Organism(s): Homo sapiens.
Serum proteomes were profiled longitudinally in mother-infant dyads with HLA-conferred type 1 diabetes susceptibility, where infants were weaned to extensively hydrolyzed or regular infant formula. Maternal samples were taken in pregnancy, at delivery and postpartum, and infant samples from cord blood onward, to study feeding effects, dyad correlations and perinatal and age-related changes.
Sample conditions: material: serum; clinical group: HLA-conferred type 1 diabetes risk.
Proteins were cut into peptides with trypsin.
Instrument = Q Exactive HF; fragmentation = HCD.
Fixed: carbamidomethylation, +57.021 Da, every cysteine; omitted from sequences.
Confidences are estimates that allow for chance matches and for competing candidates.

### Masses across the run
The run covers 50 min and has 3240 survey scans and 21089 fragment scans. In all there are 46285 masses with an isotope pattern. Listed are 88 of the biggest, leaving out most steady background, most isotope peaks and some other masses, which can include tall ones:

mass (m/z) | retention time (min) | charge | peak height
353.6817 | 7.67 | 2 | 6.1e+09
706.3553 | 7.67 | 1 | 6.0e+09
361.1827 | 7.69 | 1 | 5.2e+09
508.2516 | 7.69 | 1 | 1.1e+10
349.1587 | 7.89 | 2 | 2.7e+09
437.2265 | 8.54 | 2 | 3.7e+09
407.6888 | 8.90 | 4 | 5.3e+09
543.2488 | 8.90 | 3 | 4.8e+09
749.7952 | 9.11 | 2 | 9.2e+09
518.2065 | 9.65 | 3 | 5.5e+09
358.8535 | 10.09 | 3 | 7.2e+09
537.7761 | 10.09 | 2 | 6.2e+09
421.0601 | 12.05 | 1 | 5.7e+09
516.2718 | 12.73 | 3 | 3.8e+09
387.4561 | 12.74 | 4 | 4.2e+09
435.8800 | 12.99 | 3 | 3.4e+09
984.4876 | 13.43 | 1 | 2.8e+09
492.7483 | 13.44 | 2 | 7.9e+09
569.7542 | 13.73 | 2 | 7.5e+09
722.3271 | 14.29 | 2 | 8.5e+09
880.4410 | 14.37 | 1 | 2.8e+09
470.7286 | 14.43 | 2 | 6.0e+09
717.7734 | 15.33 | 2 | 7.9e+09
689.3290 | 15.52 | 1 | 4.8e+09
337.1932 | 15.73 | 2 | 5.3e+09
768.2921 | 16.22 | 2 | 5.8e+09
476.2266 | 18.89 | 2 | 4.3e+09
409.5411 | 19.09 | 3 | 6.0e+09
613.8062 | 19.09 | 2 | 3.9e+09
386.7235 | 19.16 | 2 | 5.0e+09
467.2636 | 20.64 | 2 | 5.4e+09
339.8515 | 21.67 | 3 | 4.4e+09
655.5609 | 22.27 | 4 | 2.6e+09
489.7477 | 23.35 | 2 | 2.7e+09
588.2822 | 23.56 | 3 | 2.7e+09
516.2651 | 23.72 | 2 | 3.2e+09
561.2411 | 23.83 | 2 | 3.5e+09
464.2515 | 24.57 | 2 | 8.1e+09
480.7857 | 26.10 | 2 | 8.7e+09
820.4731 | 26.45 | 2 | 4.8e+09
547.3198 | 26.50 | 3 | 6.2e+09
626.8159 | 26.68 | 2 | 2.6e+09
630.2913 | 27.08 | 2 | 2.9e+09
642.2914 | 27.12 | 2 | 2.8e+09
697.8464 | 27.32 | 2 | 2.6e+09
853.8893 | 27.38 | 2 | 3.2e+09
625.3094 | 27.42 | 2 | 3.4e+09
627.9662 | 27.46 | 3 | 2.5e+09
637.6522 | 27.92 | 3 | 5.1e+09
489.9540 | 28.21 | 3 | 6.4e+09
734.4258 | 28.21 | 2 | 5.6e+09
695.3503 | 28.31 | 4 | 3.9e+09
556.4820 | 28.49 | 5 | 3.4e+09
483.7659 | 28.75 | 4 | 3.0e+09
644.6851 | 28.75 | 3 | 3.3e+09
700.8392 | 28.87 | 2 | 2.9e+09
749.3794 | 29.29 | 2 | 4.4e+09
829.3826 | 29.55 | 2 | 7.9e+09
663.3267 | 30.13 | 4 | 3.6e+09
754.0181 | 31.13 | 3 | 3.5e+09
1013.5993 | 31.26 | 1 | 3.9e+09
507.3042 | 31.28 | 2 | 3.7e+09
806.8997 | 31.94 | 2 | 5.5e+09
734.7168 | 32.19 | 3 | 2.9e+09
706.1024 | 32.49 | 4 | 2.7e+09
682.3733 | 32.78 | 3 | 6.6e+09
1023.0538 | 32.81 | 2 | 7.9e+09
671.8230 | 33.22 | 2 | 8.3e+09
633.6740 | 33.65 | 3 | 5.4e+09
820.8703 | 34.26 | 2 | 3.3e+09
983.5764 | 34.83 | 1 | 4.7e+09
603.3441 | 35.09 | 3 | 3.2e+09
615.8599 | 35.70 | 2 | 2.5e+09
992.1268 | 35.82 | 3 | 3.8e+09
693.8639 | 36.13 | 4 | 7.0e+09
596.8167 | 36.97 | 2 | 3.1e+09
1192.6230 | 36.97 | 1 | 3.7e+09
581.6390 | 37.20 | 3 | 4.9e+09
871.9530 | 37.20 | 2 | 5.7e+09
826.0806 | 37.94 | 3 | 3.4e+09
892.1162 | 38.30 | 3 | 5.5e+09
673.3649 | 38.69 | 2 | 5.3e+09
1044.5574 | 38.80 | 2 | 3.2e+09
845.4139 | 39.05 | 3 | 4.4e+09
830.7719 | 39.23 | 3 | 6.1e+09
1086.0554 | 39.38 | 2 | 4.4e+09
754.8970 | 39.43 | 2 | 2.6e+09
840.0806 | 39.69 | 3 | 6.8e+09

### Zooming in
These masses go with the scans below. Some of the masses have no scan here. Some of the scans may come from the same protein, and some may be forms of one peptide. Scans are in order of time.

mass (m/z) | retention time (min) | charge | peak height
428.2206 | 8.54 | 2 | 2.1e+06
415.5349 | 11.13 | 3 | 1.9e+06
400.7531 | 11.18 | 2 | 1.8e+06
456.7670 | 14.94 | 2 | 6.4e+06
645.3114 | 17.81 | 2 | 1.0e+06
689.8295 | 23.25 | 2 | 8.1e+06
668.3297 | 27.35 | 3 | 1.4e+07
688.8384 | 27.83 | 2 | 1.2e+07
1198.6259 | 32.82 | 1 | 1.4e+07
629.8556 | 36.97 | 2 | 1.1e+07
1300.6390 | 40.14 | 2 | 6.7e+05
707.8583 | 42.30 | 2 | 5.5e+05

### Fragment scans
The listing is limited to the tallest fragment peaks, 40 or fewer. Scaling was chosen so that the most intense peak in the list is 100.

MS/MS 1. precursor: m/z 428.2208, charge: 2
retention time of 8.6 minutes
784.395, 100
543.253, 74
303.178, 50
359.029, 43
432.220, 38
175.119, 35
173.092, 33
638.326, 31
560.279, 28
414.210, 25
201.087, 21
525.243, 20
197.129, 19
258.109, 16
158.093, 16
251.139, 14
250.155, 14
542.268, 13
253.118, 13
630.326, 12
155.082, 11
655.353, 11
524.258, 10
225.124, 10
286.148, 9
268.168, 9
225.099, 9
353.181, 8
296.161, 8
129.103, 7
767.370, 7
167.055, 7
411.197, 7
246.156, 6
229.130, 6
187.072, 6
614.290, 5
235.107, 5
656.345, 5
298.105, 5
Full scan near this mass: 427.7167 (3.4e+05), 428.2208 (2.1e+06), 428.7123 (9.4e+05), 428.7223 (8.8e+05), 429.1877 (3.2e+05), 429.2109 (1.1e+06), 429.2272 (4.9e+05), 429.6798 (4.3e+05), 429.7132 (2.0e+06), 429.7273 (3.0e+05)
Best candidate: AELQE[Dehydrated]GAR
Est. probability: 45%
Other possibilities: nothing close
Explained peaks:
784.395, 100 = y7
543.253, 74 = ?
303.178, 50 = y3
359.029, 43 = ?
432.220, 38 = ?
175.119, 35 = y1
173.092, 33 = a2
638.326, 31 = y6-NH3
560.279, 28 = ?
414.210, 25 = y4
201.087, 21 = b2
525.243, 20 = y5-NH3
197.129, 19 = ?
258.109, 16 = ?
158.093, 16 = y1-NH3
251.139, 14 = ?
250.155, 14 = ?
542.268, 13 = y5
253.118, 13 = ?
630.326, 12 = ?
155.082, 11 = ?
655.353, 11 = y6
524.258, 10 = y5-H2O
225.124, 10 = ?
286.148, 9 = y3-NH3
268.168, 9 = ?
225.099, 9 = ?
353.181, 8 = LQE[Dehydrated] internal
296.161, 8 = b3-H2O
129.103, 7 = ?
767.370, 7 = y7-NH3
167.055, 7 = ?
411.197, 7 = ?
246.156, 6 = y2
229.130, 6 = y2-NH3
187.072, 6 = ?
614.290, 5 = ?
235.107, 5 = ?
656.345, 5 = ?
298.105, 5 = ?

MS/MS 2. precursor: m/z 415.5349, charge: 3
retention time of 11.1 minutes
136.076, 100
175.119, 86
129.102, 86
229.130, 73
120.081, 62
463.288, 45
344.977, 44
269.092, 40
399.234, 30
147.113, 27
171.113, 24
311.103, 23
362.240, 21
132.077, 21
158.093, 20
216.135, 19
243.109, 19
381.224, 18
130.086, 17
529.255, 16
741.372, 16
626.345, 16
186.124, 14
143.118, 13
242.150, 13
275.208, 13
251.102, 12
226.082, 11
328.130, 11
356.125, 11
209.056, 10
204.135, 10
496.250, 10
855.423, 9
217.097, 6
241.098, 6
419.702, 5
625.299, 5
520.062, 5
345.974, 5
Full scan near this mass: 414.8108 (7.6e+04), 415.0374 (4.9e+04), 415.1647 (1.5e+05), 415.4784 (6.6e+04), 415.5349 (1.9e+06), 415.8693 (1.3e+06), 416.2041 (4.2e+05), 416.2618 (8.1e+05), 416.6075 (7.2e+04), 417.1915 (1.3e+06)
Best candidate: NQFNDYTSKK
Est. probability: 99%
Other possibilities: nothing close
Explained peaks:
136.076, 100 = immonium Y
175.119, 86 = ?
129.102, 86 = y1-H2O
229.130, 73 = ?
120.081, 62 = immonium F
463.288, 45 = y4
344.977, 44 = ?
269.092, 40 = ?
399.234, 30 = ?
147.113, 27 = y1
171.113, 24 = ?
311.103, 23 = ?
362.240, 21 = y3
132.077, 21 = ?
158.093, 20 = ?
216.135, 19 = ?
243.109, 19 = b2
381.224, 18 = ?
130.086, 17 = y1-NH3
529.255, 16 = ?
741.372, 16 = y6
626.345, 16 = y5
186.124, 14 = ?
143.118, 13 = ?
242.150, 13 = ?
275.208, 13 = y2
251.102, 12 = ?
226.082, 11 = b2-NH3
328.130, 11 = ?
356.125, 11 = ?
209.056, 10 = ?
204.135, 10 = ?
496.250, 10 = ?
855.423, 9 = y7
217.097, 6 = ?
241.098, 6 = ?
419.702, 5 = y7-NH3++
625.299, 5 = ?
520.062, 5 = ?
345.974, 5 = ?

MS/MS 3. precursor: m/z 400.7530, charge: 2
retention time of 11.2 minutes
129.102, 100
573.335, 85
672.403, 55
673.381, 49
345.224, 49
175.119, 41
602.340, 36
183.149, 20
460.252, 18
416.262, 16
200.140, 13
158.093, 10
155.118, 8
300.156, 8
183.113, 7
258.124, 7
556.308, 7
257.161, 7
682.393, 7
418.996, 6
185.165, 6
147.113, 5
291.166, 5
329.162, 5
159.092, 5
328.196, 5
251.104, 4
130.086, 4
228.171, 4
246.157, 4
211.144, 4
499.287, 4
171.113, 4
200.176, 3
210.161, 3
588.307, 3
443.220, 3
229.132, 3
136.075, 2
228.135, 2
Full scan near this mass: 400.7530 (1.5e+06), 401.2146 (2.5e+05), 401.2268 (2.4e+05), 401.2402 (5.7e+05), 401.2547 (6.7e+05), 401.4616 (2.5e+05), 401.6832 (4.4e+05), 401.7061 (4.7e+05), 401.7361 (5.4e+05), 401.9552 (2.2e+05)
Best candidate: KVLDAVR
Est. probability: 99%
Other possibilities: nothing close
Explained peaks:
129.102, 100 = ?
573.335, 85 = y5
672.403, 55 = y6
673.381, 49 = ?
345.224, 49 = y3
175.119, 41 = y1
602.340, 36 = ?
183.149, 20 = ?
460.252, 18 = y4
416.262, 16 = ?
200.140, 13 = ?
158.093, 10 = y1-NH3
155.118, 8 = ?
300.156, 8 = LDA internal
183.113, 7 = ?
258.124, 7 = ?
556.308, 7 = y5-NH3
257.161, 7 = y2-NH3
682.393, 7 = ?
418.996, 6 = ?
185.165, 6 = ?
147.113, 5 = ?
291.166, 5 = ?
329.162, 5 = ?
159.092, 5 = ?
328.196, 5 = y3-NH3
251.104, 4 = ?
130.086, 4 = ?
228.171, 4 = b2
246.157, 4 = ?
211.144, 4 = b2-NH3
499.287, 4 = ?
171.113, 4 = AV internal
200.176, 3 = a2
210.161, 3 = b2-H2O
588.307, 3 = ?
443.220, 3 = y4-NH3
229.132, 3 = ?
136.075, 2 = ?
228.135, 2 = ?

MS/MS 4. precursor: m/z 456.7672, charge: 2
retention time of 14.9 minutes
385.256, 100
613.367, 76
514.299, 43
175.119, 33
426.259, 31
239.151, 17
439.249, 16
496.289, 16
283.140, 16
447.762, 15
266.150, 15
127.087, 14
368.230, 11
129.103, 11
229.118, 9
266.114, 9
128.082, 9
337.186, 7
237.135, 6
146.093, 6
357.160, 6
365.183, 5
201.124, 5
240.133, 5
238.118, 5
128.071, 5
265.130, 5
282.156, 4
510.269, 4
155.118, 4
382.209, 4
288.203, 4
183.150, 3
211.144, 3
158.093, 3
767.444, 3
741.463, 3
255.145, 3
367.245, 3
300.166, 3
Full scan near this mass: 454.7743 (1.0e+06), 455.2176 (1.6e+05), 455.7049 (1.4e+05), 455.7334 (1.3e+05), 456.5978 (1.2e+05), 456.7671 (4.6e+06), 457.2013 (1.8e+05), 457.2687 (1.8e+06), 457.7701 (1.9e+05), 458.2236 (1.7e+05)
Best candidate: [Carbamyl]-QKVEPLR
Est. probability: 70%
Other possibilities: QK[Carbamyl]VEPLR 15%
Explained peaks, assuming the first:
385.256, 100 = y3
613.367, 76 = y5
514.299, 43 = y4
175.119, 33 = y1
426.259, 31 = ?
239.151, 17 = ?
439.249, 16 = ?
496.289, 16 = y4-H2O
283.140, 16 = b2-NH3
447.762, 15 = precursor-H2O++
266.150, 15 = ?
127.087, 14 = ?
368.230, 11 = y3-NH3
129.103, 11 = ?
229.118, 9 = VE internal
266.114, 9 = ?
128.082, 9 = ?
337.186, 7 = ?
237.135, 6 = ?
146.093, 6 = ?
357.160, 6 = ?
365.183, 5 = ?
201.124, 5 = VE-CO internal
240.133, 5 = ?
238.118, 5 = ?
128.071, 5 = ?
265.130, 5 = ?
282.156, 4 = b2-H2O
510.269, 4 = b4-H2O
155.118, 4 = ?
382.209, 4 = b3-NH3
288.203, 4 = y2
183.150, 3 = PL-CO internal
211.144, 3 = PL internal
158.093, 3 = y1-NH3
767.444, 3 = ?
741.463, 3 = y6
255.145, 3 = ?
367.245, 3 = y3-H2O
300.166, 3 = b2

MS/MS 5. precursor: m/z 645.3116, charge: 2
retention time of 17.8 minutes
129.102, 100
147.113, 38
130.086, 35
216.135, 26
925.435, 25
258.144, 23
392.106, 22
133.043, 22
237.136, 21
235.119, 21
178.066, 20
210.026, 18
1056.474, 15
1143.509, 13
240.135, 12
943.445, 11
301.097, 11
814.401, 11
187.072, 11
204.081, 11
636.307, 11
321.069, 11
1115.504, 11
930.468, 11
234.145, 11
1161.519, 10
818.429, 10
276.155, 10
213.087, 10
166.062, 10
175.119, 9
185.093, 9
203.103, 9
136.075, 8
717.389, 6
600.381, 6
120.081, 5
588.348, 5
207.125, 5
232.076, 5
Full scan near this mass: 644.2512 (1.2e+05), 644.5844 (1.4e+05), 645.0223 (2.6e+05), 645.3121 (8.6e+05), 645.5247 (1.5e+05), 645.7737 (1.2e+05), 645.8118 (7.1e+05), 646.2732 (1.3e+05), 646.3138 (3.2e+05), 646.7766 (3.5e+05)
Best candidate: none found

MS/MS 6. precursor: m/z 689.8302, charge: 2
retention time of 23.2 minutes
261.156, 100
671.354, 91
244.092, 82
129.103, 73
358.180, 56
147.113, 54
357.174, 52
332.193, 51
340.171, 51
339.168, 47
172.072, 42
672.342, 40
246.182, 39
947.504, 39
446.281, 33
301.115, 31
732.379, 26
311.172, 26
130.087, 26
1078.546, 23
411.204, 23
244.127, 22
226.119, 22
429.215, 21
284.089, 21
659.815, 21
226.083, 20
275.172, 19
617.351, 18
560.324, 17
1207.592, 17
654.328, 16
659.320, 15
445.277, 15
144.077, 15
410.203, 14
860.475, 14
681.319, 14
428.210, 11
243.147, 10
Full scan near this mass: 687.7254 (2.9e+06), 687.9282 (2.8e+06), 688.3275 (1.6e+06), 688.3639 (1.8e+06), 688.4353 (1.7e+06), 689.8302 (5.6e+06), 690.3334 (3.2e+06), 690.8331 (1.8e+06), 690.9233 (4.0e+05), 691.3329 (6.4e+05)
Best candidate: [Carbamyl]-QEMSKDLEEVK
Est. probability: 85%
Other possibilities: nothing close
Explained peaks:
261.156, 100 = ?
671.354, 91 = ?
244.092, 82 = ?
129.103, 73 = y1-H2O
358.180, 56 = y6-NH3++
147.113, 54 = y1
357.174, 52 = ?
332.193, 51 = ?
340.171, 51 = ?
339.168, 47 = ?
172.072, 42 = b1
672.342, 40 = ?
246.182, 39 = y2
947.504, 39 = y8
446.281, 33 = ?
301.115, 31 = b2
732.379, 26 = y6
311.172, 26 = ?
130.087, 26 = y1-NH3
1078.546, 23 = y9
411.204, 23 = ?
244.127, 22 = ?
226.119, 22 = ?
429.215, 21 = ?
284.089, 21 = b2-NH3
659.815, 21 = ?
226.083, 20 = ?
275.172, 19 = ?
617.351, 18 = y5
560.324, 17 = ?
1207.592, 17 = y10
654.328, 16 = ?
659.320, 15 = ?
445.277, 15 = ?
144.077, 15 = a1
410.203, 14 = ?
860.475, 14 = y7
681.319, 14 = precursor-NH3++
428.210, 11 = ?
243.147, 10 = ?

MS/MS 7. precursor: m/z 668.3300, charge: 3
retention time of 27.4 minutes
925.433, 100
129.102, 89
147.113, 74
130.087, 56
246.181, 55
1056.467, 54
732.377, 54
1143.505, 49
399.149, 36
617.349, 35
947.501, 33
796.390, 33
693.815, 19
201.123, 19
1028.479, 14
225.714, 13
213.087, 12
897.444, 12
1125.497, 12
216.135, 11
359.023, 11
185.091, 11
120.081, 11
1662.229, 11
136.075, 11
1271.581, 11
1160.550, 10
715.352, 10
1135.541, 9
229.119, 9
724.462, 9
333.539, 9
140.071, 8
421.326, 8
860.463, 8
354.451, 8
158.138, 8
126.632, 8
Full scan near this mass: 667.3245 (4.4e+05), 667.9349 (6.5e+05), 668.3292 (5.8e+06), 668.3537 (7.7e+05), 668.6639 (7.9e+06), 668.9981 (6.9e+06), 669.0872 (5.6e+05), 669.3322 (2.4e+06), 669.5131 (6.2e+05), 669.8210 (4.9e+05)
Against scan 6, this peptide measures about 624.32 Da heavier. Shared peaks include scan 6's y1, y2, y5, y6, y7 and y8. Moved by the same mass: scan 6's b1 to 796.39 (b7 here), b2 to 925.43 (b8 here).
Best candidate: [Glu->pyro-Glu]-ETEGLRQEMSKDLEEVK
Est. probability: 70%
Other possibilities: nothing close
Explained peaks:
925.433, 100 = b8
129.102, 89 = y1-H2O
147.113, 74 = y1
130.087, 56 = y1-NH3
246.181, 55 = y2
1056.467, 54 = b9
732.377, 54 = y6
1143.505, 49 = b10
399.149, 36 = b4
617.349, 35 = y5
947.501, 33 = y8
796.390, 33 = b7
693.815, 19 = b12++
201.123, 19 = DL-CO internal
1028.479, 14 = a9
225.714, 13 = ?
213.087, 12 = b2
897.444, 12 = a8
1125.497, 12 = b10-H2O
216.135, 11 = SK internal
359.023, 11 = ?
185.091, 11 = a2
120.081, 11 = ?
1662.229, 11 = ?
136.075, 11 = ?
1271.581, 11 = b11
1160.550, 10 = ?
715.352, 10 = y6-NH3
1135.541, 9 = ?
229.119, 9 = DL internal
724.462, 9 = ?
333.539, 9 = ?
140.071, 8 = ?
421.326, 8 = ?
860.463, 8 = y7
354.451, 8 = ?
158.138, 8 = ?
126.632, 8 = ?

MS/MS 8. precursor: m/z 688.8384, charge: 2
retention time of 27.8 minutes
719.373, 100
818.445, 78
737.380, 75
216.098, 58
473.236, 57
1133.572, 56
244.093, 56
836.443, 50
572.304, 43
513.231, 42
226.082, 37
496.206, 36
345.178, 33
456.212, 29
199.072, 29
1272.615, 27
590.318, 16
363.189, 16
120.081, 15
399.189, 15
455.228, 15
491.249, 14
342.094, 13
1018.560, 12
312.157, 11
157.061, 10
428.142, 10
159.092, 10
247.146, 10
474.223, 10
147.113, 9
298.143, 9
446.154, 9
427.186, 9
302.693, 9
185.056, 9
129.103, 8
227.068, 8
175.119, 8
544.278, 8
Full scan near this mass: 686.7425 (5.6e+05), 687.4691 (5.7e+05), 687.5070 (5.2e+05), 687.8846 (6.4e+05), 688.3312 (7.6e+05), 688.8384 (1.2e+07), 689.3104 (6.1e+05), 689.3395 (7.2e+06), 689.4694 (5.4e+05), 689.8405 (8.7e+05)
Best candidate: NEDSLVFVQTD[Dehydrated]K
Est. probability: 55%
Other possibilities: NEDSLVFVQT[Dehydrated]DK 30%
Explained peaks, assuming the first:
719.373, 100 = y6
818.445, 78 = y7
737.380, 75 = ?
216.098, 58 = a2
473.236, 57 = y4
1133.572, 56 = y10
244.093, 56 = b2
836.443, 50 = ?
572.304, 43 = y5
513.231, 42 = ?
226.082, 37 = b2-H2O
496.206, 36 = ?
345.178, 33 = y3
456.212, 29 = y4-NH3
199.072, 29 = TD[Dehydrated] internal
1272.615, 27 = ?
590.318, 16 = ?
363.189, 16 = ?
120.081, 15 = immonium F
399.189, 15 = ?
455.228, 15 = y4-H2O
491.249, 14 = ?
342.094, 13 = b3-NH3
1018.560, 12 = y9
312.157, 11 = ?
157.061, 10 = ?
428.142, 10 = b4-H2O
159.092, 10 = ?
247.146, 10 = VF internal
474.223, 10 = ?
147.113, 9 = y1
298.143, 9 = ?
446.154, 9 = b4
427.186, 9 = ?
302.693, 9 = ?
185.056, 9 = ?
129.103, 8 = y1-H2O
227.068, 8 = b2-NH3
175.119, 8 = ?
544.278, 8 = ?

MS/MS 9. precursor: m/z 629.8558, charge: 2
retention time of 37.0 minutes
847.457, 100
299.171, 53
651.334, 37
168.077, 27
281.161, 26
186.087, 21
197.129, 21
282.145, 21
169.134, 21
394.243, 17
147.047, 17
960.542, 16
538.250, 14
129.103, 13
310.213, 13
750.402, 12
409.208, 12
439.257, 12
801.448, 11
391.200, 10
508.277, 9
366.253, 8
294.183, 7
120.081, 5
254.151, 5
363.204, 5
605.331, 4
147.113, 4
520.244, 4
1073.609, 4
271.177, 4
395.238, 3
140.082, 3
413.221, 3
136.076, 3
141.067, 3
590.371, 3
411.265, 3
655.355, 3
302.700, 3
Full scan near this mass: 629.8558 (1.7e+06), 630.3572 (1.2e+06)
Best candidate: QGLLPVLES[Formyl]FK
Est. probability: 90%
Other possibilities: nothing close
Explained peaks:
847.457, 100 = y7
299.171, 53 = b3
651.334, 37 = y5
168.077, 27 = b2-H2O
281.161, 26 = b3-H2O
186.087, 21 = b2
197.129, 21 = PV internal
282.145, 21 = b3-NH3
169.134, 21 = PV-CO internal
394.243, 17 = b4-H2O
147.047, 17 = ?
960.542, 16 = y8
538.250, 14 = y4
129.103, 13 = y1-H2O
310.213, 13 = LPV internal
750.402, 12 = y6
409.208, 12 = y3
439.257, 12 = PVLE internal
801.448, 11 = ?
391.200, 10 = y3-H2O
508.277, 9 = ?
366.253, 8 = ?
294.183, 7 = y2
120.081, 5 = immonium F
254.151, 5 = ?
363.204, 5 = ?
605.331, 4 = ?
147.113, 4 = y1
520.244, 4 = y4-H2O
1073.609, 4 = ?
271.177, 4 = a3
395.238, 3 = ?
140.082, 3 = ?
413.221, 3 = ?
136.076, 3 = ?
141.067, 3 = ?
590.371, 3 = b6-H2O
411.265, 3 = ?
655.355, 3 = ?
302.700, 3 = ?

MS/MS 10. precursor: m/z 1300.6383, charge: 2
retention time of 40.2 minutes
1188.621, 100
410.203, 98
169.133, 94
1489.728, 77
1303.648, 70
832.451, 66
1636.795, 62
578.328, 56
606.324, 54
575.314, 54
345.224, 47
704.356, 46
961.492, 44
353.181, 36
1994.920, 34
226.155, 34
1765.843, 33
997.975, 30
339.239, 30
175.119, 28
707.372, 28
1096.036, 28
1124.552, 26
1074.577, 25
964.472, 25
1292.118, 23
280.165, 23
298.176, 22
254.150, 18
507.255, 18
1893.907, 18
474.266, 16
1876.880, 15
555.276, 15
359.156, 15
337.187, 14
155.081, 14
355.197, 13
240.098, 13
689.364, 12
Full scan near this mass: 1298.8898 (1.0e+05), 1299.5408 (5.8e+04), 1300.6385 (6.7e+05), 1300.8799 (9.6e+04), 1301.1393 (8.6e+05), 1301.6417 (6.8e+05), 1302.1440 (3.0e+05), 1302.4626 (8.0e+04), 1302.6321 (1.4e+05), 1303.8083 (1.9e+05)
Best candidate: [Glu->pyro-Glu]-EQLGPVTQEFWDNLEKETEGLR
Est. probability: 75%
Other possibilities: nothing close
Explained peaks:
1188.621, 100 = y10
410.203, 98 = b4
169.133, 94 = ?
1489.728, 77 = y12
1303.648, 70 = y11
832.451, 66 = y7
1636.795, 62 = y13
578.328, 56 = a6
606.324, 54 = b6
575.314, 54 = y5
345.224, 47 = y3
704.356, 46 = y6
961.492, 44 = y8
353.181, 36 = b3
1994.920, 34 = ?
226.155, 34 = ?
1765.843, 33 = y14
997.975, 30 = y16++
339.239, 30 = ?
175.119, 28 = y1
707.372, 28 = b7
1096.036, 28 = y18++
1124.552, 26 = y19++
1074.577, 25 = y9
964.472, 25 = b9
1292.118, 23 = precursor-NH3++
280.165, 23 = PVT-H2O internal
298.176, 22 = PVT internal
254.150, 18 = GPV internal
507.255, 18 = b5
1893.907, 18 = y15
474.266, 16 = y4
1876.880, 15 = y15-NH3
555.276, 15 = PVTQE internal
359.156, 15 = TQE internal
337.187, 14 = ?
155.081, 14 = GP internal
355.197, 13 = GPVT internal
240.098, 13 = b2
689.364, 12 = b7-H2O

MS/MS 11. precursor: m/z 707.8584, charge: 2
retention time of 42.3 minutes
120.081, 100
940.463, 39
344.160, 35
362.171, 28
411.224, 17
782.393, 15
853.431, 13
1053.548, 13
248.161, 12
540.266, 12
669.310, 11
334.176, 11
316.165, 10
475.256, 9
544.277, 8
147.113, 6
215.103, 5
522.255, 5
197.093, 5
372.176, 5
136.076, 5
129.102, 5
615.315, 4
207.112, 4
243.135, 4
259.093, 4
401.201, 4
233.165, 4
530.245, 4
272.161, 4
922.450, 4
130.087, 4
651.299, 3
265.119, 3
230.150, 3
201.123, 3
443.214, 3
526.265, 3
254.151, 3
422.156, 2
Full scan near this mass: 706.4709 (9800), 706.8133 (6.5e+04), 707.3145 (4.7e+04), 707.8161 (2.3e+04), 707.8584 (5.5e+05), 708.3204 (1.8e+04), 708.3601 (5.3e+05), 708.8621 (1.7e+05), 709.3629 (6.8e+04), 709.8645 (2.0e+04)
Best candidate: [Formyl]-VSFLSALEEYTK
Est. probability: 75%
Other possibilities: VS[Formyl]FLSALEEYTK 15%
Explained peaks, assuming the first:
120.081, 100 = immonium F
940.463, 39 = y8
344.160, 35 = b3-H2O
362.171, 28 = b3
411.224, 17 = y3
782.393, 15 = y6
853.431, 13 = y7
1053.548, 13 = y9
248.161, 12 = y2
540.266, 12 = y4
669.310, 11 = y5
334.176, 11 = a3
316.165, 10 = ?
475.256, 9 = b4
544.277, 8 = b5-H2O
147.113, 6 = y1
215.103, 5 = b2
522.255, 5 = y4-H2O
197.093, 5 = b2-H2O
372.176, 5 = LEE internal
136.076, 5 = immonium Y
129.102, 5 = y1-H2O
615.315, 4 = b6-H2O
207.112, 4 = ?
243.135, 4 = LE internal
259.093, 4 = EE internal
401.201, 4 = SALE internal
233.165, 4 = ?
530.245, 4 = ?
272.161, 4 = LSA internal
922.450, 4 = y8-H2O
130.087, 4 = y1-NH3
651.299, 3 = y5-H2O
265.119, 3 = YT internal
230.150, 3 = y2-H2O
201.123, 3 = LS internal
443.214, 3 = ALEE internal
526.265, 3 = ?
254.151, 3 = LSA-H2O internal
422.156, 2 = EEY internal

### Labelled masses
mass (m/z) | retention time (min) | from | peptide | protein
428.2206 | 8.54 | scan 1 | AELQE[Dehydrated]GAR (only a guess) | APOA1, if the peptide is right
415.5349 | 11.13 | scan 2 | NQFNDYTSKK | BCHE
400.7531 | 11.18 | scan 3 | KVLDAVR | TTR
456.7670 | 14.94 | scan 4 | [Carbamyl]-QKVEPLR (site uncertain) | APOA1
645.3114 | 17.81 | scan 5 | unassigned | -
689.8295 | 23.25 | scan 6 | [Carbamyl]-QEMSKDLEEVK | APOA1
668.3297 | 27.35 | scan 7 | [Glu->pyro-Glu]-ETEGLRQEMSKDLEEVK (uncertain) | APOA1, if the peptide is right
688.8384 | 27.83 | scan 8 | NEDSLVFVQTD[Dehydrated]K (site uncertain) | A2M
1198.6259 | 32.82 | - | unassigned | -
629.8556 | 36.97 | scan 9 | QGLLPVLES[Formyl]FK | APOA1
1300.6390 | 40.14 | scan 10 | [Glu->pyro-Glu]-EQLGPVTQEFWDNLEKETEGLR (uncertain) | APOA1, if the peptide is right
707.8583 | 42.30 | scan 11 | [Formyl]-VSFLSALEEYTK (site uncertain) | APOA1

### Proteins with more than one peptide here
- Scans 4, 6, 9 and 11: 4 peptides of Apolipoprotein A-I (APOA1, P02647). These scans cover residues 108-118, 141-147 and 240-262 of its 267 residues. Scans 1, 7 and 10 may belong here too.